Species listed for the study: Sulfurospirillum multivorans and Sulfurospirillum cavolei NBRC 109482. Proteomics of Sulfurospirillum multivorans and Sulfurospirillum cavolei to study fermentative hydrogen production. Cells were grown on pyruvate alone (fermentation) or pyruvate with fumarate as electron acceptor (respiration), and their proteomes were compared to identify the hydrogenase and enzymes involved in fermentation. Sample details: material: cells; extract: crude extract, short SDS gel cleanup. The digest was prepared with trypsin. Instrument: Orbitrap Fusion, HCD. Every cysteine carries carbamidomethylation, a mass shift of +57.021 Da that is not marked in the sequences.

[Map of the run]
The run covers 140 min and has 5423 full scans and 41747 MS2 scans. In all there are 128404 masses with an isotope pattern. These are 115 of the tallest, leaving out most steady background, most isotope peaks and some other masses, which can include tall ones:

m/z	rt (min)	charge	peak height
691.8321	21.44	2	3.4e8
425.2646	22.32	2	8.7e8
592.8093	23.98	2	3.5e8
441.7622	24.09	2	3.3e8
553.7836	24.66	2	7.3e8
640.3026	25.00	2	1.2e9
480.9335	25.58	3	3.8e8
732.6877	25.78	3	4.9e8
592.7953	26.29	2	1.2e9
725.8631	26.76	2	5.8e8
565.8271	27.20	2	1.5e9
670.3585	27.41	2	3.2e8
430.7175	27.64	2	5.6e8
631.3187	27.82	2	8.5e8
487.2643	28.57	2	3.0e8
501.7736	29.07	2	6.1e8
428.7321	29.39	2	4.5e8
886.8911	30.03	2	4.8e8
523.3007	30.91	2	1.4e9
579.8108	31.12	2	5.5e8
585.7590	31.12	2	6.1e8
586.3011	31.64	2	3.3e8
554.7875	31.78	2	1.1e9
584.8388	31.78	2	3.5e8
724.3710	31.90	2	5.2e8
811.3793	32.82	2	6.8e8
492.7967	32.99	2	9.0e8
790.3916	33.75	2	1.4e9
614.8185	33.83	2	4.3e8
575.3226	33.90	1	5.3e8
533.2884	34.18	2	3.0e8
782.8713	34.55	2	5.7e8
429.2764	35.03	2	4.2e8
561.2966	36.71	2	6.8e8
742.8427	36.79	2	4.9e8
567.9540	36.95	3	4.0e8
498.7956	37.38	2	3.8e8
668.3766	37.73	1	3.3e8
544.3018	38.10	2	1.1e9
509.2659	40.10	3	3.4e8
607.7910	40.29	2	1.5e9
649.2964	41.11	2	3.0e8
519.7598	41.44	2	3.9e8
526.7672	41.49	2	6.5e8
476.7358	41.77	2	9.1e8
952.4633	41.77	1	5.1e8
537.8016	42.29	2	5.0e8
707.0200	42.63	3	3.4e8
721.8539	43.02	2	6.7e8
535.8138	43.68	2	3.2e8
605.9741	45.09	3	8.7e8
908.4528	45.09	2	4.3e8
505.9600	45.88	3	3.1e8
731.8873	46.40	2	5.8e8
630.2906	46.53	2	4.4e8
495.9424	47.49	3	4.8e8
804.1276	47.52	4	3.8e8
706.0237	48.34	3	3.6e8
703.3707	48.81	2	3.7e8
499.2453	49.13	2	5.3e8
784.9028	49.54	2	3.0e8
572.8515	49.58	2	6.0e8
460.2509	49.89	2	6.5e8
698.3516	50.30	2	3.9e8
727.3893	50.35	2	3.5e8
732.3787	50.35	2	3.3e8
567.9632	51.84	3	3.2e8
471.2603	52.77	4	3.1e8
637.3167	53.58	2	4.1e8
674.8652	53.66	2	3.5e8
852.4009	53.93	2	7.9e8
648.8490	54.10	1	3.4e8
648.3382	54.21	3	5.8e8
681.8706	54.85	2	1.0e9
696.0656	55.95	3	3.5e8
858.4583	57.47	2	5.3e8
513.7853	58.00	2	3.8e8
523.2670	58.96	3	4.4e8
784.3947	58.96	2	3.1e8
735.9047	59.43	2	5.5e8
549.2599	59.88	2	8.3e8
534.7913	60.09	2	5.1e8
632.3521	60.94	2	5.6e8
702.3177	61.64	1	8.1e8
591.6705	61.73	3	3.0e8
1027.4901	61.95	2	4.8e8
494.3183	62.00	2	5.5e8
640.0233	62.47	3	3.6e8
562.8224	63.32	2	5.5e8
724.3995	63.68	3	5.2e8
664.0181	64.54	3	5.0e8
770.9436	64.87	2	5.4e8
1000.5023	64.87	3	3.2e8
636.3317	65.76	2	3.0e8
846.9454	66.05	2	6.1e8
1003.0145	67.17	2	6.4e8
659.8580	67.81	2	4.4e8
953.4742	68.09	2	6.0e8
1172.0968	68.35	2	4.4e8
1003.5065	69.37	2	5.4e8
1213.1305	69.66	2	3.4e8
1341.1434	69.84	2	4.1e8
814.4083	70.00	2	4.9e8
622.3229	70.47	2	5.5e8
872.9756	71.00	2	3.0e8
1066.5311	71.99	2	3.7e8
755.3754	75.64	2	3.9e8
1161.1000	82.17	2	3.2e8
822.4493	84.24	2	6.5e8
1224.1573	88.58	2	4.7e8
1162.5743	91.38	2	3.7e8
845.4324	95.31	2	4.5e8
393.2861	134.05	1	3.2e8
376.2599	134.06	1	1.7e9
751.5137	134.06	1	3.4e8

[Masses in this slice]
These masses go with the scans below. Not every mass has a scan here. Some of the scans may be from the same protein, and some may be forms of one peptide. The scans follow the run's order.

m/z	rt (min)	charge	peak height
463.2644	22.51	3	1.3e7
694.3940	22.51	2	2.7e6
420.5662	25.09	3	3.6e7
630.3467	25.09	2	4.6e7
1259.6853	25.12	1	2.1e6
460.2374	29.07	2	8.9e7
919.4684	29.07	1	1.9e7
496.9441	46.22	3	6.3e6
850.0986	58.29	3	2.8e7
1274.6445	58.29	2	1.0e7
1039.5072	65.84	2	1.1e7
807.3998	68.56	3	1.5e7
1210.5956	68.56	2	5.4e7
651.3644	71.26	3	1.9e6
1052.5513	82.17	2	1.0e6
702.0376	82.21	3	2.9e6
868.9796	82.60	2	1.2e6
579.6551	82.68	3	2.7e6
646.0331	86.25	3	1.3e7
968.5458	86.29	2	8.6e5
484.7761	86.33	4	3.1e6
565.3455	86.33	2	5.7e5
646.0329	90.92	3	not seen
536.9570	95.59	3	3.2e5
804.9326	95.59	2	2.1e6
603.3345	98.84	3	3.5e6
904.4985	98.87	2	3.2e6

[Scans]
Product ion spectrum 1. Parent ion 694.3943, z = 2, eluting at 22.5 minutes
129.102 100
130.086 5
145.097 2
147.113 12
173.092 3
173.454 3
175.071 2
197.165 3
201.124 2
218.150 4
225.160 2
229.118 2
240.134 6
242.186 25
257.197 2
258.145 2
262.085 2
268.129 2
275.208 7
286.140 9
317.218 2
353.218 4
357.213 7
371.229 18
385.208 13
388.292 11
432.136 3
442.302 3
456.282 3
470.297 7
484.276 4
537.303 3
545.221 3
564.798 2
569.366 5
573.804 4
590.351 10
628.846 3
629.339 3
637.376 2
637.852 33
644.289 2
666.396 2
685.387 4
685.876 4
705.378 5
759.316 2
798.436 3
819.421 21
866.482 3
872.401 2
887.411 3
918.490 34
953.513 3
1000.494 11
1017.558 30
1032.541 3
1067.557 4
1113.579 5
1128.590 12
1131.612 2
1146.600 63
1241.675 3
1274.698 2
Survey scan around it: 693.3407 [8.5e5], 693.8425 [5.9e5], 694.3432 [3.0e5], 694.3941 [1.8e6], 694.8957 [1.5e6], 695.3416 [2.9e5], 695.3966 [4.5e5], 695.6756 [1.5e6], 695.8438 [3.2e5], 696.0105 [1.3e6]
Explained peaks: y1-H2O = 129.102, y1-NH3 = 130.086, y1 = 147.113, int. EV-CO = 201.124, b2-NH3 = 225.160, int. EV = 229.118, int. KE-H2O = 240.134, b2 = 242.186, y2-H2O = 257.197, int. KE = 258.145, y2 = 275.208, b3-H2O = 353.218, int. KEV = 357.213, b3 = 371.229, y3 = 388.292, int. NDSD = 432.136, a4 = 442.302, int. KEVV = 456.282, b4 = 470.297, y10-H2O++ = 564.798, b5 = 569.366, y10++ = 573.804, y5 = 590.351, y11-H2O++ = 628.846, y11-NH3++ = 629.339, y11++ = 637.852, precursor-H2O++ = 685.387, precursor-NH3++ = 685.876, y6 = 705.378, b7 = 798.436, y7 = 819.421, y8 = 918.490, b9 = 1000.494, y9 = 1017.558, b10 = 1113.579, y10-H2O = 1128.590, y10 = 1146.600, b11 = 1241.675, y11 = 1274.698
Top hit: IKEVVNDSDLKK, 0.99
From: Chaperone protein DnaK (dnaK, A0AA86AMD5)

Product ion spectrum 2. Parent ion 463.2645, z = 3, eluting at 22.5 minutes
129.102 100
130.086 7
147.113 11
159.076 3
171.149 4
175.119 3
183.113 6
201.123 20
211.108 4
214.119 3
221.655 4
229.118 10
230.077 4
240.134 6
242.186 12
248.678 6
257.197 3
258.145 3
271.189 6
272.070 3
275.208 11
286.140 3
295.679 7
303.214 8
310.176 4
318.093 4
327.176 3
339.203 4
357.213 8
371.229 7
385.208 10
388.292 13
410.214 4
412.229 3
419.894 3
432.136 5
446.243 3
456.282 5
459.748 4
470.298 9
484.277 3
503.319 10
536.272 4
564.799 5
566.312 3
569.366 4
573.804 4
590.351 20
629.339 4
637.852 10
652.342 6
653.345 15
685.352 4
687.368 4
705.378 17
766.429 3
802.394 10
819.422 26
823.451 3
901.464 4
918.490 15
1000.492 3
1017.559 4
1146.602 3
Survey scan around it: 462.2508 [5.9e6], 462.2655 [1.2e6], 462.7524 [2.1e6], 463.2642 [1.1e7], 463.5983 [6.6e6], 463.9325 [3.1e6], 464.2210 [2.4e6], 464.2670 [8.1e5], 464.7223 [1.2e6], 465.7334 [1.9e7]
The same neutral mass as scan 1, in a different charge state and at about the same time. Shared peaks include that scan's y5, y6, y7, y8, y9, y10, y10++ and y11++.
Explained peaks: y1-H2O = 129.102, y1-NH3 = 130.086, y1 = 147.113, int. EV-CO = 201.123, int. EV-H2O = 211.108, int. VN = 214.119, int. EV = 229.118, int. ND = 230.077, int. KE-H2O = 240.134, b2 = 242.186, y2-H2O = 257.197, int. KE = 258.145, y2 = 275.208, y5++ = 295.679, int. DSD = 318.093, int. KEV-H2O = 339.203, int. KEV = 357.213, b3 = 371.229, y3 = 388.292, y7++ = 410.214, int. NDSD = 432.136, int. KEVV = 456.282, y8++ = 459.748, b4 = 470.298, y4 = 503.319, y10-H2O++ = 564.799, b5 = 569.366, y10++ = 573.804, y5 = 590.351, y11-NH3++ = 629.339, y11++ = 637.852, y6-H2O = 687.368, y6 = 705.378, y7-NH3 = 802.394, y7 = 819.422, y8-NH3 = 901.464, y8 = 918.490, b9 = 1000.492, y9 = 1017.559, y10 = 1146.602
Top hit: IKEVVNDSDLKK, 0.99
From: Chaperone protein DnaK (dnaK, A0AA86AMD5)

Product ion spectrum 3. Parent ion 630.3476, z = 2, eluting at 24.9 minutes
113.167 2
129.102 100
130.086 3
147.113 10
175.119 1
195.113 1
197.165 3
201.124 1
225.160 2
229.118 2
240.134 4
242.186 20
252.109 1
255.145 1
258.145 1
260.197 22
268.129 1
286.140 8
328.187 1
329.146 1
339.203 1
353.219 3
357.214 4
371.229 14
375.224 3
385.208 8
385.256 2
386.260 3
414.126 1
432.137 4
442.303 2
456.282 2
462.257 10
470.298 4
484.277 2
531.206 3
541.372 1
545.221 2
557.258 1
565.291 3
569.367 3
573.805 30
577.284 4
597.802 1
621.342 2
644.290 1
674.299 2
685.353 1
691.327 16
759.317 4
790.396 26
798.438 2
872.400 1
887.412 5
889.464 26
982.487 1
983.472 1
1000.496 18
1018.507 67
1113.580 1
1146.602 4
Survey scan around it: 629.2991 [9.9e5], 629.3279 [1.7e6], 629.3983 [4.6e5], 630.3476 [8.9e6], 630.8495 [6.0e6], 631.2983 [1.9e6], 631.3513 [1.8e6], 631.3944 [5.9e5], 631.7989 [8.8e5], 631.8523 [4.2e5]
Compared with scan 2, the neutral mass is about 128.09 Da lighter. Shared peaks include scan 2's b2, b3, b4, b5, b9 and y1. Shifted by that mass: scan 2's y3 to 260.197 (y2 here), y4 to 375.224 (y3 here), y5 to 462.257 (y4 here), y6 to 577.284 (y5 here), y7 to 691.327 (y6 here).
Explained peaks: y1-H2O = 129.102, y1-NH3 = 130.086, y1 = 147.113, int. EV-CO = 201.124, b2-NH3 = 225.160, int. EV = 229.118, int. KE-H2O = 240.134, b2 = 242.186, int. KE = 258.145, y2 = 260.197, int. EVV = 328.187, int. VND = 329.146, b3-H2O = 353.219, y3-H2O = 357.214, b3 = 371.229, y3 = 375.224, int. NDSD = 432.137, a4 = 442.303, int. KEVV = 456.282, y4 = 462.257, b4 = 470.298, a5 = 541.372, y10-NH3++ = 565.291, b5 = 569.367, y10++ = 573.805, y5 = 577.284, precursor-H2O++ = 621.342, y6-NH3 = 674.299, y6 = 691.327, y7 = 790.396, b7 = 798.438, y8 = 889.464, b9-H2O = 982.487, b9-NH3 = 983.472, b9 = 1000.496, y9 = 1018.507, b10 = 1113.580, y10 = 1146.602
Top hit: IKEVVNDSDLK, 0.99
From: Chaperone protein DnaK (dnaK, A0AA86AMD5)

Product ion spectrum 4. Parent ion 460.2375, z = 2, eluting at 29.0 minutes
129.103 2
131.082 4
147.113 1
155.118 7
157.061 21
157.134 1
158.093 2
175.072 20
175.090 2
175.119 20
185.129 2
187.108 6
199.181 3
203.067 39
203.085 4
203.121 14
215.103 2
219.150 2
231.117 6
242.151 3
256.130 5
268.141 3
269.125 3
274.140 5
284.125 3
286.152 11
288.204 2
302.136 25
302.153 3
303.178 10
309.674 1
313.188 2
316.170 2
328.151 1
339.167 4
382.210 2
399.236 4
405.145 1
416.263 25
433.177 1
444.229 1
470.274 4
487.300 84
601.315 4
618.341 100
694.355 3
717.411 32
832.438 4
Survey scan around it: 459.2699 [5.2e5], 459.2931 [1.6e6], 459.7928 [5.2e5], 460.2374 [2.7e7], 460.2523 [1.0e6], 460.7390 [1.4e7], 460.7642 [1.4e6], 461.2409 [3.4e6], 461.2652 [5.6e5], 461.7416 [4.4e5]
Explained peaks: int. AL-CO = 157.134, y1-NH3 = 158.093, a2 = 175.072, int. MA-CO = 175.090, y1 = 175.119, int. AL = 185.129, int. DV-CO = 187.108, b2 = 203.067, int. MA = 203.085, int. VM-CO = 203.121, int. DV = 215.103, int. VM = 231.117, int. LQ = 242.151, a3 = 274.140, b3-H2O = 284.125, y2-NH3 = 286.152, b3 = 302.136, int. VMA = 302.153, y2 = 303.178, y5++ = 309.674, int. ALQ = 313.188, int. MAL = 316.170, y3-NH3 = 399.236, y3 = 416.263, b4 = 433.177, int. MALQ = 444.229, y4-NH3 = 470.274, y4 = 487.300, y5-NH3 = 601.315, y5 = 618.341, y6 = 717.411, y7 = 832.438
Top hit: SDVMALQR, 0.99
From: Chaperone protein DnaK (dnaK, A0AA86AMD5)

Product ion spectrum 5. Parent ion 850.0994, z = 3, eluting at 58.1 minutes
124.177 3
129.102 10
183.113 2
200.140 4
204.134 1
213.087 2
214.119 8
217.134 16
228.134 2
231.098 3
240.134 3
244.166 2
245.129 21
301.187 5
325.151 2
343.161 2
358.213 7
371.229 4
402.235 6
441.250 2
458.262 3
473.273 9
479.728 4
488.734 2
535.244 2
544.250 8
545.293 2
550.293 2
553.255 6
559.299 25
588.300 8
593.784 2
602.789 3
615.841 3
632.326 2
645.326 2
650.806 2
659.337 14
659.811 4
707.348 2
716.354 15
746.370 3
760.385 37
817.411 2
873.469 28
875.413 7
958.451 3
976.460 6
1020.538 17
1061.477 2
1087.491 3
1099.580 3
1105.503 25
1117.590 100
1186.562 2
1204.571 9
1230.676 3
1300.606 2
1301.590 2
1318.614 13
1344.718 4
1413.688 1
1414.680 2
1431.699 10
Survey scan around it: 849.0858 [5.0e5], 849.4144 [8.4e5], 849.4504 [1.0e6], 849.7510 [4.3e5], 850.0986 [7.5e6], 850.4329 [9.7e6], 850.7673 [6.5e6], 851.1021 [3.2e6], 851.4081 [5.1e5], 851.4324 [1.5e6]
Explained peaks: y1-H2O = 129.102, int. ET-H2O = 213.087, int. VN = 214.119, int. PF-CO = 217.134, y5-H2O++ = 228.134, int. ET = 231.098, b2-H2O = 240.134, y2 = 244.166, int. PF = 245.129, y3 = 301.187, int. EVN-H2O = 325.151, int. EVN = 343.161, int. LPF = 358.213, b3 = 371.229, y4 = 402.235, b4 = 458.262, y5 = 473.273, b9-H2O++ = 479.728, b9++ = 488.734, b10-H2O++ = 544.250, b5 = 545.293, y11-H2O++ = 550.293, b10++ = 553.255, y11++ = 559.299, y6 = 588.300, b11-H2O++ = 593.784, b11++ = 602.789, y12++ = 615.841, b6 = 632.326, int. PFITAD = 645.326, b12-H2O++ = 650.806, y7 = 659.337, b12++ = 659.811, b13-H2O++ = 707.348, b13++ = 716.354, b7 = 746.370, y8 = 760.385, y9 = 873.469, b8 = 875.413, b9-H2O = 958.451, b9 = 976.460, y10 = 1020.538, b10-H2O = 1087.491, y11-H2O = 1099.580, b10 = 1105.503, y11 = 1117.590, b11-H2O = 1186.562, b11 = 1204.571, y12 = 1230.676, b12-H2O = 1300.606, b12-NH3 = 1301.590, b12 = 1318.614, y13 = 1344.718, b13-H2O = 1413.688, b13-NH3 = 1414.680, b13 = 1431.699
Top hit: KELSSSNETEVNLPFITADATGPK, 0.99
From: Chaperone protein DnaK (dnaK, A0AA86AMD5)

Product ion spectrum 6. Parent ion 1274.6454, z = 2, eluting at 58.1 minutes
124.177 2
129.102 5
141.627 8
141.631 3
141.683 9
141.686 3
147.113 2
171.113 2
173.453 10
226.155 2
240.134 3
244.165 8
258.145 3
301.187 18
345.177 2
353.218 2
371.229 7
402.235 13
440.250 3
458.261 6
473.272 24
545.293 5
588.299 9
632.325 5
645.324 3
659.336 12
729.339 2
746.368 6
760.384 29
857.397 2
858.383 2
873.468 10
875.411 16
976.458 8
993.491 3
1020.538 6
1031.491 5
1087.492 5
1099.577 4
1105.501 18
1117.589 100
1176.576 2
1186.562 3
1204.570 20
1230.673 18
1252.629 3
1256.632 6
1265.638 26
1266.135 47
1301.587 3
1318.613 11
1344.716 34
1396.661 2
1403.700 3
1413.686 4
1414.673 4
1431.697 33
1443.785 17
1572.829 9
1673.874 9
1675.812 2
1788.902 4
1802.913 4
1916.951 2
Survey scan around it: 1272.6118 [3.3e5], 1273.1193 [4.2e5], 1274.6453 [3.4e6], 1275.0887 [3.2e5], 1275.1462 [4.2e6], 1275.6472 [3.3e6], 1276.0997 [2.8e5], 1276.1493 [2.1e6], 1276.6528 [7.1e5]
Same neutral mass as scan 5, at another charge and at about the same time. The peaks in common include scan 5's y6, y7, y8, y9, y10, y11, y12 and y13.
Explained peaks: y1-H2O = 129.102, y1 = 147.113, y2-H2O = 226.155, b2-H2O = 240.134, y2 = 244.165, b2 = 258.145, y3 = 301.187, b3-H2O = 353.218, b3 = 371.229, y4 = 402.235, b4-H2O = 440.250, b4 = 458.261, y5 = 473.272, b5 = 545.293, y6 = 588.299, b6 = 632.325, int. PFITAD = 645.324, y7 = 659.336, b7-NH3 = 729.339, b7 = 746.368, y8 = 760.384, b8-H2O = 857.397, b8-NH3 = 858.383, y9 = 873.468, b8 = 875.411, b9 = 976.458, y19-H2O++ = 993.491, y10 = 1020.538, b10-H2O = 1087.492, y11-H2O = 1099.577, b10 = 1105.501, y11 = 1117.589, a11 = 1176.576, b11-H2O = 1186.562, b11 = 1204.570, y12 = 1230.673, precursor-H2O++ = 1265.638, precursor-NH3++ = 1266.135, b12-NH3 = 1301.587, b12 = 1318.613, y13 = 1344.716, a13 = 1403.700, b13-H2O = 1413.686, b13-NH3 = 1414.673, b13 = 1431.697, y14 = 1443.785, y15 = 1572.829, y16 = 1673.874, b15 = 1675.812, b16 = 1788.902, y17 = 1802.913, y18 = 1916.951
Top hit: KELSSSNETEVNLPFITADATGPK, 0.99
From: Chaperone protein DnaK (dnaK, A0AA86AMD5)

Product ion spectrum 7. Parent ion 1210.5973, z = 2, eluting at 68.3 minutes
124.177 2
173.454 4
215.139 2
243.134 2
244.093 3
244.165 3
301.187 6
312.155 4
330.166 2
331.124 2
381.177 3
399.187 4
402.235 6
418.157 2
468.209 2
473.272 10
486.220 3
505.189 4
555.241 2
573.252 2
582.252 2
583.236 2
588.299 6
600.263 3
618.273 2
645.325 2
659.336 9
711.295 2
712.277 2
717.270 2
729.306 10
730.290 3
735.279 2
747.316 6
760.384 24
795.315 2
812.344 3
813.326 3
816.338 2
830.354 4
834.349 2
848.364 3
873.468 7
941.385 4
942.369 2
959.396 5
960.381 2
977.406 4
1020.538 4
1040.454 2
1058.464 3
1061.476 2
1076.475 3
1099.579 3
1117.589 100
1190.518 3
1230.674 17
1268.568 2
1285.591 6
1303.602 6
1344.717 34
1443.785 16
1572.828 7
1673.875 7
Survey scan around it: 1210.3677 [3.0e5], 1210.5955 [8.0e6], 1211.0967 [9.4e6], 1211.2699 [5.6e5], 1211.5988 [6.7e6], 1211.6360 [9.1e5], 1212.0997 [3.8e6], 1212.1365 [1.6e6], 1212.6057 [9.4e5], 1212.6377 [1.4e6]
Compared with scan 6, this peptide measures about 128.10 Da lighter. Shared peaks include that scan's y9, y10, y11, y12, y13, y14, y15 and y16. Moved by the same mass: that scan's b3 to 243.134 (b2 here), b4 to 330.166 (b3 here), b7 to 618.273 (b6 here), b8 to 747.316 (b7 here), b9 to 848.364 (b8 here).
Explained peaks: a2 = 215.139, b2 = 243.134, int. NE = 244.093, y2 = 244.165, y3 = 301.187, b3-H2O = 312.155, b3 = 330.166, int. SNE = 331.124, b4-H2O = 399.187, y4 = 402.235, int. SSNE = 418.157, y5 = 473.272, b5-H2O = 486.220, y6 = 588.299, b6-H2O = 600.263, b6 = 618.273, int. PFITAD = 645.325, y7 = 659.336, b7-H2O = 729.306, b7-NH3 = 730.290, b7 = 747.316, y8 = 760.384, b8-H2O = 830.354, b8 = 848.364, y9 = 873.468, b9-H2O = 959.396, b9-NH3 = 960.381, b9 = 977.406, y10 = 1020.538, b10-H2O = 1058.464, b10 = 1076.475, y11-H2O = 1099.579, y11 = 1117.589, b11 = 1190.518, y12 = 1230.674, b12-H2O = 1285.591, b12 = 1303.602, y13 = 1344.717, y14 = 1443.785, y15 = 1572.828, y16 = 1673.875
Top hit: ELSSSNETEVNLPFITADATGPK, 0.99
From: Chaperone protein DnaK (dnaK, A0AA86AMD5)

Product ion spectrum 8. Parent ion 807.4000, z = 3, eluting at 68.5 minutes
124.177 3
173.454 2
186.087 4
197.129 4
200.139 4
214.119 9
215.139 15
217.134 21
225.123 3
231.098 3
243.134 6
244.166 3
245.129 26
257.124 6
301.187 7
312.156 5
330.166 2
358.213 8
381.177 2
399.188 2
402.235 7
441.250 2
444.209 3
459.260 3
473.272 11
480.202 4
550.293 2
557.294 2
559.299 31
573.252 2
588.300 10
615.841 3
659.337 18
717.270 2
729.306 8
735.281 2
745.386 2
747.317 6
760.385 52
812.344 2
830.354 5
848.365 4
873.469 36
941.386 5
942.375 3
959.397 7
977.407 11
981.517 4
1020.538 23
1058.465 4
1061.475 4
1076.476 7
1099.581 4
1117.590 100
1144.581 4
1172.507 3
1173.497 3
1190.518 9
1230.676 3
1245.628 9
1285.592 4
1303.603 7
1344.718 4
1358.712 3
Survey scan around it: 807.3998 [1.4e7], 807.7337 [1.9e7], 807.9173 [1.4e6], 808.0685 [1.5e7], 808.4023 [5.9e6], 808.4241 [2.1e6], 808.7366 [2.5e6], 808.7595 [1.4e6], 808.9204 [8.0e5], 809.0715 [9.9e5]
Same neutral mass as scan 7, at another charge and at about the same time. Shared peaks include that scan's y6, y7, y8, y9, y10, y11, y12 and y13.
Explained peaks: int. VN = 214.119, a2 = 215.139, int. PF-CO = 217.134, b2-H2O = 225.123, int. ET = 231.098, b2 = 243.134, y2 = 244.166, int. PF = 245.129, y3 = 301.187, b3-H2O = 312.156, b3 = 330.166, int. LPF = 358.213, b4-H2O = 399.188, y4 = 402.235, int. TEVN = 444.209, int. PFIT = 459.260, y5 = 473.272, y11-H2O++ = 550.293, y11++ = 559.299, y6 = 588.300, y12++ = 615.841, y7 = 659.337, b7-H2O = 729.306, b7 = 747.317, y8 = 760.385, b8-H2O = 830.354, b8 = 848.365, y9 = 873.469, b9-H2O = 959.397, b9 = 977.407, y10 = 1020.538, b10-H2O = 1058.465, b10 = 1076.476, y11-H2O = 1099.581, y11 = 1117.590, b11-H2O = 1172.507, b11-NH3 = 1173.497, b11 = 1190.518, y12 = 1230.676, b12-H2O = 1285.592, b12 = 1303.603, y13 = 1344.718
Top hit: ELSSSNETEVNLPFITADATGPK, 0.99
From: Chaperone protein DnaK (dnaK, A0AA86AMD5)

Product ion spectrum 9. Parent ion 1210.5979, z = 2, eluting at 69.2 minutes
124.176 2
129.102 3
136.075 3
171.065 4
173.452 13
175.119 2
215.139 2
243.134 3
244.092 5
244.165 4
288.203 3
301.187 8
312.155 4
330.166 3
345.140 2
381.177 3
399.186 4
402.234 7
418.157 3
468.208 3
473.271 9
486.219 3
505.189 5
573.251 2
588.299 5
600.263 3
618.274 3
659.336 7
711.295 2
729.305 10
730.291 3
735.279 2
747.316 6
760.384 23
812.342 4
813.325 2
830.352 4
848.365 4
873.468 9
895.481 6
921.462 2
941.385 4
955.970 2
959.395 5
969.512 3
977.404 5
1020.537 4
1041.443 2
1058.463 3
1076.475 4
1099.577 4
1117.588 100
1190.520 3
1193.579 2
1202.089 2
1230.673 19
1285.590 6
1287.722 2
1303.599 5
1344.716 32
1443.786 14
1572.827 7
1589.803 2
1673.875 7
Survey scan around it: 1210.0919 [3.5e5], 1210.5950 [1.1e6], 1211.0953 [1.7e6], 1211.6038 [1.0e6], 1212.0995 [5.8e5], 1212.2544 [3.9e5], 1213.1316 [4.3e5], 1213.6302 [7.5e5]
Same precursor as scan 7. The peaks in common include that scan's y9, y10, y11, y12, y13, y14, y15 and y16.
Explained peaks: y1-H2O = 129.102, a2 = 215.139, b2 = 243.134, int. NE = 244.092, y2 = 244.165, y3 = 301.187, b3-H2O = 312.155, b3 = 330.166, int. NET = 345.140, b4-H2O = 399.186, y4 = 402.234, int. SSNE = 418.157, y5 = 473.271, b5-H2O = 486.219, y6 = 588.299, b6-H2O = 600.263, b6 = 618.274, y7 = 659.336, b7-H2O = 729.305, b7-NH3 = 730.291, b7 = 747.316, y8 = 760.384, b8-H2O = 830.352, b8 = 848.365, y9 = 873.468, b9-H2O = 959.395, b9 = 977.404, y10 = 1020.537, b10-H2O = 1058.463, b10 = 1076.475, y11-H2O = 1099.577, y11 = 1117.588, b11 = 1190.520, precursor-NH3++ = 1202.089, y12 = 1230.673, b12-H2O = 1285.590, b12 = 1303.599, y13 = 1344.716, y14 = 1443.786, y15 = 1572.827, y16 = 1673.875
Top hit: ELSSSNETEVNLPFITADATGPK, 0.99
From: Chaperone protein DnaK (dnaK, A0AA86AMD5)

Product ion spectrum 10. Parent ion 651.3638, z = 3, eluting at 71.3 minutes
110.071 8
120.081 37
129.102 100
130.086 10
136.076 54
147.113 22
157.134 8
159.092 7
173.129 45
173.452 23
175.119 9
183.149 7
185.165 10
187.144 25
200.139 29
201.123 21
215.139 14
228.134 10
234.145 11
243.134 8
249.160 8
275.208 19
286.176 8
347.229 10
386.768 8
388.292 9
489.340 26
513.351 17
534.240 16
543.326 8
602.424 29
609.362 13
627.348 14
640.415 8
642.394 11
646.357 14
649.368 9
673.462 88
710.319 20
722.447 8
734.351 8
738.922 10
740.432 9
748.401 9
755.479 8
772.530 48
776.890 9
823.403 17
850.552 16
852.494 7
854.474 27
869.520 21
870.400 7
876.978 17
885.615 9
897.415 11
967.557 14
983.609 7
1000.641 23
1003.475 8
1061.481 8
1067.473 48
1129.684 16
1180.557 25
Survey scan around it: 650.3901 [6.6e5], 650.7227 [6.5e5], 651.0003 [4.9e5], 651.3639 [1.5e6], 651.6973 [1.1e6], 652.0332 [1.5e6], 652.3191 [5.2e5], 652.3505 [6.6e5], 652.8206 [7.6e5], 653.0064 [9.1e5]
Explained peaks: Imm-F = 120.081, y1-H2O = 129.102, y1-NH3 = 130.086, y1 = 147.113, int. LT-CO = 187.144, b2 = 200.139, int. LT = 215.139, int. IE = 243.134, y2 = 275.208, int. ALT = 286.176, y7++ = 386.768, y3 = 388.292, y4 = 489.340, b9++ = 534.240, y5 = 602.424, y6 = 673.462, b6 = 710.319, y13++ = 738.922, y7 = 772.530, b7 = 823.403, y15++ = 876.978, y8 = 885.615, y9-NH3 = 983.609, y9 = 1000.641, b9-CH4SO = 1003.475, b9 = 1067.473, y10 = 1129.684, b10 = 1180.557
Top hit: AKFESM(+15.99)IEDLVALTIKK, 0.99
From: Chaperone protein DnaK (dnaK, A0AA86AMD5)

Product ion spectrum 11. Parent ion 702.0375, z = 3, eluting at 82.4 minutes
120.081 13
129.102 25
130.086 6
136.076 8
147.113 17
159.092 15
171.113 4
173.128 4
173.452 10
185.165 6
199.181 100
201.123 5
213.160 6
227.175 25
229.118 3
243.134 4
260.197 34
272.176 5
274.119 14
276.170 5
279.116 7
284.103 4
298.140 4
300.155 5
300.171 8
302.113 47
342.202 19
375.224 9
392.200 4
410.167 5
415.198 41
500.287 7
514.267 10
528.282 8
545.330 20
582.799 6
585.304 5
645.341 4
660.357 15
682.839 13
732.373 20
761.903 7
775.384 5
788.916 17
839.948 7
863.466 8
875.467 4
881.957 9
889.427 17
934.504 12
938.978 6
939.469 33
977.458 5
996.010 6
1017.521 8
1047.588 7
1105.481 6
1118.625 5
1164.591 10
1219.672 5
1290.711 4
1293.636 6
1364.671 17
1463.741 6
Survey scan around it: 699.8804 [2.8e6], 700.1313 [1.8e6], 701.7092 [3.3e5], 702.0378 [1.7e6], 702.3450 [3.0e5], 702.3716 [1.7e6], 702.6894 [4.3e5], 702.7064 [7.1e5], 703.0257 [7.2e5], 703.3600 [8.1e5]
Explained peaks: Imm-F = 120.081, y1-H2O = 129.102, y1-NH3 = 130.086, y1 = 147.113, Imm-W = 159.092, int. VA = 171.113, int. LV-CO = 185.165, a2 = 199.181, int. ID-CO = 201.123, int. LV = 213.160, b2 = 227.175, int. ID = 229.118, y2 = 260.197, int. WL-CO = 272.176, int. DW-CO = 274.119, int. FK = 276.170, int. VAE = 300.155, int. WL = 300.171, int. DW = 302.113, b3 = 342.202, y3 = 375.224, int. IDW = 415.198, a4 = 500.287, int. DWLV = 514.267, b4 = 528.282, y5 = 545.330, y10++ = 582.799, y6 = 660.357, y12++ = 682.839, y13++ = 732.373, y7 = 775.384, y14++ = 788.916, y15++ = 881.957, y8 = 889.427, y16++ = 939.469, y17++ = 996.010, y9 = 1017.521, y10 = 1164.591, y11 = 1293.636, y12 = 1364.671, y13 = 1463.741
Top hit: LIDWLVAEFKNDN(+0.98)GIDLK, 0.99
From: Chaperone protein DnaK (dnaK, A0AA86AMD5)

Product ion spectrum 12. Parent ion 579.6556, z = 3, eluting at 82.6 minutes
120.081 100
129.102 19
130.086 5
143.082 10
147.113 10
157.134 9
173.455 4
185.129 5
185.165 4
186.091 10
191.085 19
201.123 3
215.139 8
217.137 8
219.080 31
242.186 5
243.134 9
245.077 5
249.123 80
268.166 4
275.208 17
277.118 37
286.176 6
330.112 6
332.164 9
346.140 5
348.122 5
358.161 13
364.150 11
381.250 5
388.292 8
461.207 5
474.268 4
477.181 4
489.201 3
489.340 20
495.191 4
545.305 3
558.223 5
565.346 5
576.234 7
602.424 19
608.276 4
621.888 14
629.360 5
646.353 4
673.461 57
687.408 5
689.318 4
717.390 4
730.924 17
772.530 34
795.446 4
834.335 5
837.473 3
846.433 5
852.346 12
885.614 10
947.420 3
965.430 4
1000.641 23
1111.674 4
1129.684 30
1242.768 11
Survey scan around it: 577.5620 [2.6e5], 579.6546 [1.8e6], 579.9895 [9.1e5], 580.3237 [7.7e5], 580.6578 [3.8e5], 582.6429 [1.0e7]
Relative to scan 10, the neutral mass is about 215.12 Da lighter. The peaks in common include scan 10's y3, y4, y5, y6, y7, y8, y9 and y10. Moved by the same mass: that scan's b6 to 495.191 (b4 here), b7 to 608.276 (b5 here), b9 to 852.346 (b7 here), b10 to 965.430 (b8 here).
Explained peaks: Imm-F = 120.081, y1-H2O = 129.102, y1-NH3 = 130.086, y1 = 147.113, int. AL-CO = 157.134, int. AL = 185.129, int. SM-CO = 191.085, int. LT = 215.139, int. SM = 219.080, int. IK = 242.186, int. IE = 243.134, int. ED = 245.077, a2 = 249.123, int. ALT-H2O = 268.166, y2 = 275.208, b2 = 277.118, int. ALT = 286.176, int. ESM-H2O = 330.112, int. SMI = 332.164, b3-H2O = 346.140, int. ESM = 348.122, int. IED = 358.161, b3 = 364.150, y3 = 388.292, int. ESMI = 461.207, b4-H2O = 477.181, int. MIED = 489.201, y4 = 489.340, b4 = 495.191, y10++ = 565.346, y5 = 602.424, b5 = 608.276, y11++ = 621.888, y6 = 673.461, y12++ = 687.408, y13++ = 730.924, y7 = 772.530, y14++ = 795.446, b7-H2O = 834.335, b7 = 852.346, y8 = 885.614, b8-H2O = 947.420, b8 = 965.430, y9 = 1000.641, y10-H2O = 1111.674, y10 = 1129.684, y11 = 1242.768
Top hit: FESMIEDLVALTIKK, 0.99
From: Chaperone protein DnaK (dnaK, A0AA86AMD5)

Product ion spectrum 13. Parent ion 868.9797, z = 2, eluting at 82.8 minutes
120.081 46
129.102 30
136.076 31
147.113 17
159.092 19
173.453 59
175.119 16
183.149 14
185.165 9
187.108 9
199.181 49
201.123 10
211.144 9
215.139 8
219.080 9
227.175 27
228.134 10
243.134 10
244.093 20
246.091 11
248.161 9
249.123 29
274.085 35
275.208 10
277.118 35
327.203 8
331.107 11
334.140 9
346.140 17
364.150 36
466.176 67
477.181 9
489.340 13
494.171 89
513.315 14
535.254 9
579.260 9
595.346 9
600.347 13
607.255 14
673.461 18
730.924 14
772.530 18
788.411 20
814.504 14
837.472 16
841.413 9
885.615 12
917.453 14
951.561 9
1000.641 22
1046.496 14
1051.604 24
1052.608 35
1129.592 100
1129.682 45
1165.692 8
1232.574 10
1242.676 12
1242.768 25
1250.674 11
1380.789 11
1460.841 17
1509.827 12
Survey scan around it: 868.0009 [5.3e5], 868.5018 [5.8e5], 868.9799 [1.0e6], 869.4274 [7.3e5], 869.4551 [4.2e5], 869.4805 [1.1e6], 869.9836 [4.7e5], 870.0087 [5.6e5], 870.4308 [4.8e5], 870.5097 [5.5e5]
The same neutral mass as scan 12, in a different charge state and at about the same time. The peaks in common include scan 12's y4, y6, y7, y8, y9, y10, y11 and y13++.
Explained peaks: Imm-F = 120.081, y1-H2O = 129.102, y1 = 147.113, a2 = 249.123, y2 = 275.208, b2 = 277.118, b3-H2O = 346.140, b3 = 364.150, b4-H2O = 477.181, y4 = 489.340, y6 = 673.461, y13++ = 730.924, y7 = 772.530, y8 = 885.615, y9 = 1000.641, b9-H2O = 1046.496, y10 = 1129.682, y11 = 1242.768, y13 = 1460.841
Top hit: FESMIEDLVALTIKK, 0.99
From: Chaperone protein DnaK (dnaK, A0AA86AMD5)
Apparently also in the isolation window: VINYSEFEYNIWEEGMSGPAIR (3+), giving y1 = 175.119, b3 = 327.203, y5 = 513.315, y6 = 600.347, y8 = 788.411, y9 = 917.453, y11 = 1232.574

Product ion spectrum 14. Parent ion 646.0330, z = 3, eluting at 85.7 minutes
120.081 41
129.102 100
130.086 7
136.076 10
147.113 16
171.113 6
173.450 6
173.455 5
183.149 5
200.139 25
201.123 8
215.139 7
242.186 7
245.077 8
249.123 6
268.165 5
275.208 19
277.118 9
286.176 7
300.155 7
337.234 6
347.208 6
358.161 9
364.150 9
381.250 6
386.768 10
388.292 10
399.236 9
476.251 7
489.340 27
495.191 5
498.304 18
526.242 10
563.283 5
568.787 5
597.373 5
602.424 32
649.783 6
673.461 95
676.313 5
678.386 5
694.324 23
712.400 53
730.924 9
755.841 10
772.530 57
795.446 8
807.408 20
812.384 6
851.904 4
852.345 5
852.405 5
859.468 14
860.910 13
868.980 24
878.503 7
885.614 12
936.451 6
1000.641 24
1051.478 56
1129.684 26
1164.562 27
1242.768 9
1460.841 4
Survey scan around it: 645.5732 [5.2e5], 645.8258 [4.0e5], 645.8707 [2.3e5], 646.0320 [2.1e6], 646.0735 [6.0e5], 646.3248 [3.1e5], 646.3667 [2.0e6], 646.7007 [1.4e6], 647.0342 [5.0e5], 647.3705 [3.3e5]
Relative to scan 10, this peptide measures about 15.99 Da lighter. The peaks in common include that scan's y4, y5, y6, y7, y7++, y8, y9 and y10. Shifted by that mass, divided by the ion's charge: that scan's b6 to 694.324, b7 to 807.408, b9 to 1051.478, b9++ to 526.242, b10 to 1164.562.
Explained peaks: Imm-F = 120.081, y1-H2O = 129.102, y1-NH3 = 130.086, y1 = 147.113, int. VA = 171.113, b2 = 200.139, int. LT = 215.139, int. IK = 242.186, int. ED = 245.077, int. FE-CO = 249.123, int. ALT-H2O = 268.165, y2 = 275.208, int. FE = 277.118, int. ALT = 286.176, y6++ = 337.234, b3 = 347.208, int. IED = 358.161, int. FES = 364.150, y7++ = 386.768, y3 = 388.292, b4 = 476.251, y4 = 489.340, int. FESM = 495.191, b9++ = 526.242, b5 = 563.283, y5 = 602.424, y6 = 673.461, b6-H2O = 676.313, b6 = 694.324, y13++ = 730.924, y7 = 772.530, y14++ = 795.446, b7 = 807.408, y15++ = 868.980, y8 = 885.614, b8 = 936.451, y9 = 1000.641, b9 = 1051.478, y10 = 1129.684, b10 = 1164.562, y11 = 1242.768, y13 = 1460.841
Top hit: AKFESMIEDLVALTIKK, 0.99
From: Chaperone protein DnaK (dnaK, A0AA86AMD5)

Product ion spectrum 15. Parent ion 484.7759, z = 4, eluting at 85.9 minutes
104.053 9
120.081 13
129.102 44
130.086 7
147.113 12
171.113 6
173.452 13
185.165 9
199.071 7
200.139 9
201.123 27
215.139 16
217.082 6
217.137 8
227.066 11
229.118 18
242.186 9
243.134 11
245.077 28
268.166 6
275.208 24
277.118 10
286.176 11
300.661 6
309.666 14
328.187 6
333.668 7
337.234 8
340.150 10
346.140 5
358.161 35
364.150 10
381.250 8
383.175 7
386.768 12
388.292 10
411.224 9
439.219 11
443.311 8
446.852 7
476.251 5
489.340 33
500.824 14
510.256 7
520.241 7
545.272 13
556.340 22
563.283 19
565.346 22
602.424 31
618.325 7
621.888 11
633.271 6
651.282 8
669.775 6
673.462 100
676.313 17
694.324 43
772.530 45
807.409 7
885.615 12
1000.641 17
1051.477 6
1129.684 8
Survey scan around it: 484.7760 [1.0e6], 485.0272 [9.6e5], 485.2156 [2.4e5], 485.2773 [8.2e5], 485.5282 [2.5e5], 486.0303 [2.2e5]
The same neutral mass as scan 14, in a different charge state and at about the same time. Recurring here: scan 14's y5, y6, y6++, y7, y7++, y8, y9 and y10.
Explained peaks: Imm-M = 104.053, Imm-F = 120.081, y1-H2O = 129.102, y1-NH3 = 130.086, y1 = 147.113, int. VA = 171.113, int. ES-H2O = 199.071, b2 = 200.139, int. DL-CO = 201.123, int. LT = 215.139, int. ES = 217.082, int. ED-H2O = 227.066, int. DL = 229.118, int. IK = 242.186, int. IE = 243.134, int. ED = 245.077, int. ALT-H2O = 268.166, y2 = 275.208, int. FE = 277.118, int. ALT = 286.176, int. DLV = 328.187, y6++ = 337.234, int. IED-H2O = 340.150, int. FES-H2O = 346.140, int. IED = 358.161, int. FES = 364.150, y7++ = 386.768, y3 = 388.292, y8++ = 443.311, b4 = 476.251, y4 = 489.340, y9++ = 500.824, b5-H2O = 545.272, y10-H2O++ = 556.340, b5 = 563.283, y10++ = 565.346, y5 = 602.424, y11++ = 621.888, y6 = 673.462, b6-H2O = 676.313, b6 = 694.324, y7 = 772.530, b7 = 807.409, y8 = 885.615, y9 = 1000.641, b9 = 1051.477, y10 = 1129.684
Top hit: AKFESMIEDLVALTIKK, 0.99
From: Chaperone protein DnaK (dnaK, A0AA86AMD5)

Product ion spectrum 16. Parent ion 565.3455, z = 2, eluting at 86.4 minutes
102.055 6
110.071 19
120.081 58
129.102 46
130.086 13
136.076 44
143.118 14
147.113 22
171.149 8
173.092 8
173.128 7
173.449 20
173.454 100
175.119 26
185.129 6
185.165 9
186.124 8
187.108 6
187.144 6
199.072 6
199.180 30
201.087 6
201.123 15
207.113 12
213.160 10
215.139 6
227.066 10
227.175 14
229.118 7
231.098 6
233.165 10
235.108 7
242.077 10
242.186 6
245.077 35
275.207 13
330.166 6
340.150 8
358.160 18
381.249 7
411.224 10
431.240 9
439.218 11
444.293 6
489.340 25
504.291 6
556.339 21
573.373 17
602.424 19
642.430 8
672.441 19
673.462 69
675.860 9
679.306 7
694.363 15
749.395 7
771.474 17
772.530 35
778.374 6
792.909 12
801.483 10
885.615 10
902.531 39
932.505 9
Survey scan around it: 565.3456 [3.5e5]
Relative to scan 13, this peptide measures about 607.27 Da lighter. Shared peaks include that scan's y1, y2, y4, y6, y7 and y8.
Explained peaks: a1 = 102.055, y1-H2O = 129.102, y1-NH3 = 130.086, y1 = 147.113, b2-H2O = 227.066, b2 = 245.077, y2 = 275.207, a3 = 330.166, b3-H2O = 340.150, b3 = 358.160, b4-H2O = 439.218, y4 = 489.340, precursor-H2O++ = 556.339, y5 = 602.424, y6 = 673.462, y7 = 772.530, y8 = 885.615
Top hit: EDLVALTIKK, 0.99
From: Chaperone protein DnaK (dnaK, A0AA86AMD5)

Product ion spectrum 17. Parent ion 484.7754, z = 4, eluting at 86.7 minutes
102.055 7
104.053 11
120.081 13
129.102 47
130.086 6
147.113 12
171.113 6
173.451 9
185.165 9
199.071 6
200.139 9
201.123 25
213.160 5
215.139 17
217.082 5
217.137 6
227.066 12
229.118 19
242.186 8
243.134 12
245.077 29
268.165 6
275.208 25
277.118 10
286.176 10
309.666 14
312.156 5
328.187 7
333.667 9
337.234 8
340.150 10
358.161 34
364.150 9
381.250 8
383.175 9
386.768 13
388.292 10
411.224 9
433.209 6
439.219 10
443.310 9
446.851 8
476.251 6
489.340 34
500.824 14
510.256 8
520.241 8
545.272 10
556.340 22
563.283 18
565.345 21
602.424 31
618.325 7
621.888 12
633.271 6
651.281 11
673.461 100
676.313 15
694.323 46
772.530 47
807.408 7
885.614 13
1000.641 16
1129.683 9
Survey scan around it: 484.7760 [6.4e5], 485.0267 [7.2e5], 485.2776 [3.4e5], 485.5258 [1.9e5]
The same precursor as scan 15. Shared peaks include scan 15's y7++, y8, y8++, y9, y9++, y10, y10++ and y11++.
Explained peaks: Imm-E = 102.055, Imm-M = 104.053, Imm-F = 120.081, y1-H2O = 129.102, y1-NH3 = 130.086, y1 = 147.113, int. VA = 171.113, int. LV-CO = 185.165, int. ES-H2O = 199.071, b2 = 200.139, int. DL-CO = 201.123, int. LV = 213.160, int. LT = 215.139, int. ES = 217.082, int. ED-H2O = 227.066, int. DL = 229.118, int. IK = 242.186, int. IE = 243.134, int. ED = 245.077, int. ALT-H2O = 268.165, y2 = 275.208, int. FE = 277.118, int. ALT = 286.176, int. DLV = 328.187, y6++ = 337.234, int. IED-H2O = 340.150, int. IED = 358.161, int. FES = 364.150, y7++ = 386.768, y3 = 388.292, y8++ = 443.310, b4 = 476.251, y4 = 489.340, y9++ = 500.824, b5-H2O = 545.272, y10-H2O++ = 556.340, b5 = 563.283, y10++ = 565.345, y5 = 602.424, y11++ = 621.888, y6 = 673.461, b6-H2O = 676.313, b6 = 694.323, y7 = 772.530, b7 = 807.408, y8 = 885.614, y9 = 1000.641, y10 = 1129.683
Top hit: AKFESMIEDLVALTIKK, 0.99
From: Chaperone protein DnaK (dnaK, A0AA86AMD5)

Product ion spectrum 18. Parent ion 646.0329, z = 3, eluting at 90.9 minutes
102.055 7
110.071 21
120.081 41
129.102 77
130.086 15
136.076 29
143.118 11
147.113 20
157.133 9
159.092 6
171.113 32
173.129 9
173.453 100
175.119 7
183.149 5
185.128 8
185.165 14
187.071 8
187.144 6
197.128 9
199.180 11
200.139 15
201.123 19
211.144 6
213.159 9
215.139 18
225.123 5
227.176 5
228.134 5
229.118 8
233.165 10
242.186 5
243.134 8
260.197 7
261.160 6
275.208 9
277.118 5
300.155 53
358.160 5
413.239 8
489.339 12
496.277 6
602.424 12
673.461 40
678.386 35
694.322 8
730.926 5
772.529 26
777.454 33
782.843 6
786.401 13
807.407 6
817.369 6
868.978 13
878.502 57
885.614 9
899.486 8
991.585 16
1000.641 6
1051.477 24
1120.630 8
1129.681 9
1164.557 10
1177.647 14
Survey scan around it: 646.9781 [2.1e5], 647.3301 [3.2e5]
Same precursor as scan 14, but 5 min later. Recurring here: scan 14's y5, y6, y7, y8, y9, y10, y13++ and y15++.
Explained peaks: Imm-E = 102.055, Imm-F = 120.081, y1-H2O = 129.102, y1-NH3 = 130.086, y1 = 147.113, b2 = 200.139, y2 = 275.208, int. IED = 358.160, y4 = 489.339, y5 = 602.424, y6 = 673.461, b6 = 694.322, y13++ = 730.926, y7 = 772.529, b7 = 807.407, y15++ = 868.978, y8 = 885.614, y9 = 1000.641, b9 = 1051.477, y10 = 1129.681, b10 = 1164.557
Top hit: AKFESMIEDLVALTIKK, 0.99
From: Chaperone protein DnaK (dnaK, A0AA86AMD5)

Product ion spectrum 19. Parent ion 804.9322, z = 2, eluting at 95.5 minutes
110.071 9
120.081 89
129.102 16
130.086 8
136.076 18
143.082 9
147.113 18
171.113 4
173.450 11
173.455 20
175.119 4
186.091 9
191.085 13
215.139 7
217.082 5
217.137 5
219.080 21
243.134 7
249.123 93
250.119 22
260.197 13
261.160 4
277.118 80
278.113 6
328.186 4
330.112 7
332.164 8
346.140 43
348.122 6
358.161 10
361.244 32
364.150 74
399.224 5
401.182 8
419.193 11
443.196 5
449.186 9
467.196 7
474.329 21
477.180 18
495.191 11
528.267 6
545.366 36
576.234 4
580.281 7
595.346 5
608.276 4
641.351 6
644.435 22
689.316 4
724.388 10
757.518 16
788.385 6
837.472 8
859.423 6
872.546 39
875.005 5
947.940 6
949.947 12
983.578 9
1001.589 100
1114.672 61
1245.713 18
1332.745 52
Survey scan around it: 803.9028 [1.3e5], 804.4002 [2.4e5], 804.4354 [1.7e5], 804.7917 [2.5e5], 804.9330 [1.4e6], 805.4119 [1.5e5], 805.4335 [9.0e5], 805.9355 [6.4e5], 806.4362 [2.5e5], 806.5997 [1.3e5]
Compared with scan 13, the neutral mass is about 128.10 Da lighter. Shared peaks include scan 13's b2, b3 and y1. Shifted by that mass: that scan's y4 to 361.244 (y3 here), y6 to 545.366 (y5 here), y7 to 644.435 (y6 here), y8 to 757.518 (y7 here), y9 to 872.546 (y8 here).
Explained peaks: Imm-F = 120.081, y1-H2O = 129.102, y1-NH3 = 130.086, y1 = 147.113, int. VA = 171.113, int. SM-CO = 191.085, int. LT = 215.139, int. ES = 217.082, int. SM = 219.080, int. IE = 243.134, a2 = 249.123, y2 = 260.197, b2 = 277.118, int. DLV = 328.186, int. ESM-H2O = 330.112, int. SMI = 332.164, b3-H2O = 346.140, int. ESM = 348.122, int. IED = 358.161, y3 = 361.244, b3 = 364.150, int. DLVA = 399.224, a4 = 467.196, y4 = 474.329, b4-H2O = 477.180, b4 = 495.191, y5 = 545.366, a5 = 580.281, b5 = 608.276, y6 = 644.435, y7 = 757.518, y8 = 872.546, y9-H2O = 983.578, y9 = 1001.589, y10 = 1114.672, y11 = 1245.713, y12 = 1332.745
Top hit: FESMIEDLVALTIK, 0.99
From: Chaperone protein DnaK (dnaK, A0AA86AMD5)

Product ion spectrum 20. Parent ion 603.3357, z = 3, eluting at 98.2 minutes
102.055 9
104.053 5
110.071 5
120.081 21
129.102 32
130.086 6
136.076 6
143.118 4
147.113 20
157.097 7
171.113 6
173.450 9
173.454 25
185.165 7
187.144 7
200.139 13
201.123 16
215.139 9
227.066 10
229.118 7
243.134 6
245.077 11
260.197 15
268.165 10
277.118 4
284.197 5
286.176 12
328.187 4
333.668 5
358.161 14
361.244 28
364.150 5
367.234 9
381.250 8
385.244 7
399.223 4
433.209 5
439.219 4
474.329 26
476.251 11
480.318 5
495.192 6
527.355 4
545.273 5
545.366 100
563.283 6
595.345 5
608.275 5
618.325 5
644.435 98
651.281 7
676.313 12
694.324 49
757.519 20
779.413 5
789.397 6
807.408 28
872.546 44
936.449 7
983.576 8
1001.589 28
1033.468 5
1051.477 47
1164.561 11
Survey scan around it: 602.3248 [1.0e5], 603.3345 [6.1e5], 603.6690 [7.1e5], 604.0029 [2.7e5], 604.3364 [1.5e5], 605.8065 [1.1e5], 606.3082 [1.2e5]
Relative to scan 17, the neutral mass is about 128.09 Da lighter. Shared peaks include scan 17's b2, b4, b5, b6, b7 and y1. Moved by the same mass: scan 17's y3 to 260.197 (y2 here), y4 to 361.244 (y3 here), y5 to 474.329 (y4 here), y6 to 545.366 (y5 here), y7 to 644.435 (y6 here).
Explained peaks: Imm-E = 102.055, Imm-M = 104.053, Imm-F = 120.081, y1-H2O = 129.102, y1-NH3 = 130.086, int. VA-CO = 143.118, y1 = 147.113, int. VA = 171.113, int. LT-CO = 187.144, b2 = 200.139, int. DL-CO = 201.123, int. LT = 215.139, int. ED-H2O = 227.066, int. DL = 229.118, int. IE = 243.134, int. ED = 245.077, y2 = 260.197, int. ALT-H2O = 268.165, int. FE = 277.118, int. LVA = 284.197, int. ALT = 286.176, int. DLV = 328.187, int. IED = 358.161, y3 = 361.244, int. FES = 364.150, int. VALT = 385.244, int. DLVA = 399.223, y4 = 474.329, b4 = 476.251, int. FESM = 495.192, y5-H2O = 527.355, b5-H2O = 545.273, y5 = 545.366, b5 = 563.283, y6 = 644.435, b6-H2O = 676.313, b6 = 694.324, y7 = 757.519, a7 = 779.413, b7-H2O = 789.397, b7 = 807.408, y8 = 872.546, b8 = 936.449, y9-H2O = 983.576, y9 = 1001.589, b9-H2O = 1033.468, b9 = 1051.477, b10 = 1164.561
Top hit: AKFESMIEDLVALTIK, 0.99
From: Chaperone protein DnaK (dnaK, A0AA86AMD5)

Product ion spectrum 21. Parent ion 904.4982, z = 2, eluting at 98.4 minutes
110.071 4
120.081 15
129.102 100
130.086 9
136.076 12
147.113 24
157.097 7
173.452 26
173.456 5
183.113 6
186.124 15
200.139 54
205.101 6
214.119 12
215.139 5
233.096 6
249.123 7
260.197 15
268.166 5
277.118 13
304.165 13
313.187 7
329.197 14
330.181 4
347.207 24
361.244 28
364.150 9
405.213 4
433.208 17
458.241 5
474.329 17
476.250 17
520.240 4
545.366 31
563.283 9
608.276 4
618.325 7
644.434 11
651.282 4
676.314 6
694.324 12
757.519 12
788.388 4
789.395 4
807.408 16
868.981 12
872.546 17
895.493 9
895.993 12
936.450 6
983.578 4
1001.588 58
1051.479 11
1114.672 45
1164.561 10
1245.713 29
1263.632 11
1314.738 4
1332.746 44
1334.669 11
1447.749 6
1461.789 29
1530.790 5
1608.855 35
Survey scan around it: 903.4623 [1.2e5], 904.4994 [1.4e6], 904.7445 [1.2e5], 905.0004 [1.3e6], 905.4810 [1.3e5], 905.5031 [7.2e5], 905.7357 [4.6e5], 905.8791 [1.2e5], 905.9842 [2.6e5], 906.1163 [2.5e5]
The same neutral mass as scan 20, in a different charge state and at about the same time. Recurring here: that scan's y2, y3, y4, y5, y6, y7, y8 and y9.
Explained peaks: Imm-F = 120.081, y1-H2O = 129.102, y1-NH3 = 130.086, y1 = 147.113, b2-NH3 = 183.113, b2 = 200.139, int. LT = 215.139, int. FE-CO = 249.123, y2 = 260.197, int. FE = 277.118, b3-H2O = 329.197, b3-NH3 = 330.181, b3 = 347.207, y3 = 361.244, int. FES = 364.150, int. KFE = 405.213, b4-H2O = 458.241, y4 = 474.329, b4 = 476.250, y5 = 545.366, b5 = 563.283, y6 = 644.434, b6-H2O = 676.314, b6 = 694.324, y7 = 757.519, b7-H2O = 789.395, b7 = 807.408, y15++ = 868.981, y8 = 872.546, precursor-H2O++ = 895.493, precursor-NH3++ = 895.993, b8 = 936.450, y9-H2O = 983.578, y9 = 1001.588, b9 = 1051.479, y10 = 1114.672, b10 = 1164.561, y11 = 1245.713, b11 = 1263.632, y12-H2O = 1314.738, y12 = 1332.746, b12 = 1334.669, b13 = 1447.749, y13 = 1461.789, b14-H2O = 1530.790, y14 = 1608.855
Top hit: AKFESMIEDLVALTIK, 0.99
From: Chaperone protein DnaK (dnaK, A0AA86AMD5)

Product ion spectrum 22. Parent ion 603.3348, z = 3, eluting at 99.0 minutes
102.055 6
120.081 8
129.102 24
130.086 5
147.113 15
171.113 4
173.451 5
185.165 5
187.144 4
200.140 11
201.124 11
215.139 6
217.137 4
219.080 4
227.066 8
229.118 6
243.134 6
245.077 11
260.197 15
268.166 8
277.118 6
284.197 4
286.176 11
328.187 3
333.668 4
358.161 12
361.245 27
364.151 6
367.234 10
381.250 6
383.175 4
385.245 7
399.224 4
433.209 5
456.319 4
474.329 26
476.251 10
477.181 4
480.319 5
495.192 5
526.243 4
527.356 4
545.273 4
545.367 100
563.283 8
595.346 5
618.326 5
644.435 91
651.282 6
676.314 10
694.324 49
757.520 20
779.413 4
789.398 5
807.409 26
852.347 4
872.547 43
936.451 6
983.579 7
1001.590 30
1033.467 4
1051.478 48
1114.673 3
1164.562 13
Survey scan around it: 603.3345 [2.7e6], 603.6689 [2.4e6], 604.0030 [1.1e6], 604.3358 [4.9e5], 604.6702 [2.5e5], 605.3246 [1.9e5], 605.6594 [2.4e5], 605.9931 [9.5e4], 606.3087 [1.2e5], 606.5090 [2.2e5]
The same neutral mass as scan 21, in a different charge state. The peaks in common include scan 21's y3, y4, y5, y6, y7, y8, y9 and y10.
Explained peaks: Imm-E = 102.055, Imm-F = 120.081, y1-H2O = 129.102, y1-NH3 = 130.086, y1 = 147.113, int. VA = 171.113, int. LT-CO = 187.144, b2 = 200.140, int. DL-CO = 201.124, int. LT = 215.139, int. SM = 219.080, int. ED-H2O = 227.066, int. DL = 229.118, int. IE = 243.134, int. ED = 245.077, y2 = 260.197, int. ALT-H2O = 268.166, int. FE = 277.118, int. LVA = 284.197, int. ALT = 286.176, int. DLV = 328.187, int. IED = 358.161, y3 = 361.245, int. FES = 364.151, int. VALT = 385.245, int. DLVA = 399.224, y4-H2O = 456.319, y4 = 474.329, b4 = 476.251, int. FESM = 495.192, b9++ = 526.243, y5-H2O = 527.356, b5-H2O = 545.273, y5 = 545.367, b5 = 563.283, y6 = 644.435, b6-H2O = 676.314, b6 = 694.324, y7 = 757.520, a7 = 779.413, b7-H2O = 789.398, b7 = 807.409, y8 = 872.547, b8 = 936.451, y9-H2O = 983.579, y9 = 1001.590, b9-H2O = 1033.467, b9 = 1051.478, y10 = 1114.673, b10 = 1164.562
Top hit: AKFESMIEDLVALTIK, 0.99
From: Chaperone protein DnaK (dnaK, A0AA86AMD5)

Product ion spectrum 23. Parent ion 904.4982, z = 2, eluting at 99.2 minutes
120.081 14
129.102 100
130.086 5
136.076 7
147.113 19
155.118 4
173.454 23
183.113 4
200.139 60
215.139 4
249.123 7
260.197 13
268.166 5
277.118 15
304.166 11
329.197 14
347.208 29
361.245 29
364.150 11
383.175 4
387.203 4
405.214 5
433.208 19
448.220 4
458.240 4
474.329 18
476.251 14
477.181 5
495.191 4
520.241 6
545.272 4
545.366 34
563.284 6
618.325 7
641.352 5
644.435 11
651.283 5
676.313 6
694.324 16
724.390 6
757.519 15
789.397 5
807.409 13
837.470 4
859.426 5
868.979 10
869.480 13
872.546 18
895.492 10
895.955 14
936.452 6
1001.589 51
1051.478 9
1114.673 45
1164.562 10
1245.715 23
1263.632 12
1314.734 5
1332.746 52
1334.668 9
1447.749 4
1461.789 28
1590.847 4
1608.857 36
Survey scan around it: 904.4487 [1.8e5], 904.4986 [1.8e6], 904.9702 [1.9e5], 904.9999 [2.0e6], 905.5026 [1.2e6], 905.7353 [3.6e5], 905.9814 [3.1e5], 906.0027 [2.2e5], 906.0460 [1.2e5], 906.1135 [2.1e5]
Same precursor as scan 21. Recurring here: that scan's y8, y9, y10, y11, y12, y13, y14 and y15++.
Explained peaks: Imm-F = 120.081, y1-H2O = 129.102, y1-NH3 = 130.086, y1 = 147.113, b2-NH3 = 183.113, b2 = 200.139, int. LT = 215.139, int. FE-CO = 249.123, y2 = 260.197, int. FE = 277.118, b3-H2O = 329.197, b3 = 347.208, y3 = 361.245, int. FES = 364.150, int. KFE-H2O = 387.203, int. KFE = 405.214, b4-H2O = 458.240, y4 = 474.329, b4 = 476.251, int. FESM = 495.191, b5-H2O = 545.272, y5 = 545.366, b5 = 563.284, y6 = 644.435, b6-H2O = 676.313, b6 = 694.324, y7 = 757.519, b7-H2O = 789.397, b7 = 807.409, y15++ = 868.979, y15++ 13C = 869.480, y8 = 872.546, precursor-H2O++ = 895.492, b8 = 936.452, y9 = 1001.589, b9 = 1051.478, y10 = 1114.673, b10 = 1164.562, y11 = 1245.715, b11 = 1263.632, y12-H2O = 1314.734, y12 = 1332.746, b12 = 1334.668, b13 = 1447.749, y13 = 1461.789, y14-H2O = 1590.847, y14 = 1608.857
Top hit: AKFESMIEDLVALTIK, 0.99
From: Chaperone protein DnaK (dnaK, A0AA86AMD5)

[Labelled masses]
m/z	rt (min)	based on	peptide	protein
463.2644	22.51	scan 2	IKEVVNDSDLKK	dnaK
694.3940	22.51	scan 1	IKEVVNDSDLKK	dnaK
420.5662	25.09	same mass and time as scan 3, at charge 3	IKEVVNDSDLK	dnaK
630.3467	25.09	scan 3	IKEVVNDSDLK	dnaK
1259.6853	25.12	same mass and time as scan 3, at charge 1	IKEVVNDSDLK	dnaK
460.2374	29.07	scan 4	SDVMALQR	dnaK
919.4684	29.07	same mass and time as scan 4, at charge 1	SDVMALQR	dnaK
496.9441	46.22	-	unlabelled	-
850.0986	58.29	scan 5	KELSSSNETEVNLPFITADATGPK	dnaK
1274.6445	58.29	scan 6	KELSSSNETEVNLPFITADATGPK	dnaK
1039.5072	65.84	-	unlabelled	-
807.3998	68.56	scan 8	ELSSSNETEVNLPFITADATGPK	dnaK
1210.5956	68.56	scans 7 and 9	ELSSSNETEVNLPFITADATGPK	dnaK
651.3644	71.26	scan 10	AKFESM(+15.99)IEDLVALTIKK	dnaK
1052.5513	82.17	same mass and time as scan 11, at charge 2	LIDWLVAEFKNDN(+0.98)GIDLK	dnaK
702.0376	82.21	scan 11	LIDWLVAEFKNDN(+0.98)GIDLK	dnaK
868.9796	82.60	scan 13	FESMIEDLVALTIKK	dnaK
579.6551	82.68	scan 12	FESMIEDLVALTIKK	dnaK
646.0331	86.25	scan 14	AKFESMIEDLVALTIKK	dnaK
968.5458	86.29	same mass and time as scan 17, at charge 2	AKFESMIEDLVALTIKK	dnaK
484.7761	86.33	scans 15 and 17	AKFESMIEDLVALTIKK	dnaK
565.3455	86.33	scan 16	EDLVALTIKK	dnaK
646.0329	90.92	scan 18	AKFESMIEDLVALTIKK	dnaK
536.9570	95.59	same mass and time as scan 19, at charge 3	FESMIEDLVALTIK	dnaK
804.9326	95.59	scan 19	FESMIEDLVALTIK	dnaK
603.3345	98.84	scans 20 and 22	AKFESMIEDLVALTIK	dnaK
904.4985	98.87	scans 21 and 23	AKFESMIEDLVALTIK	dnaK

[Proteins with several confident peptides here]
- Scans 1, 2, 3, 4, 5, 6, 7, 8, 9, 10, 11, 12, 13, 14, 15, 16, 17, 18, 19, 20, 21, 22 and 23: 11 peptides of Chaperone protein DnaK (dnaK, A0AA86AMD5). These scans cover residues 230-255, 265-288 and 297-325 of its 628 residues.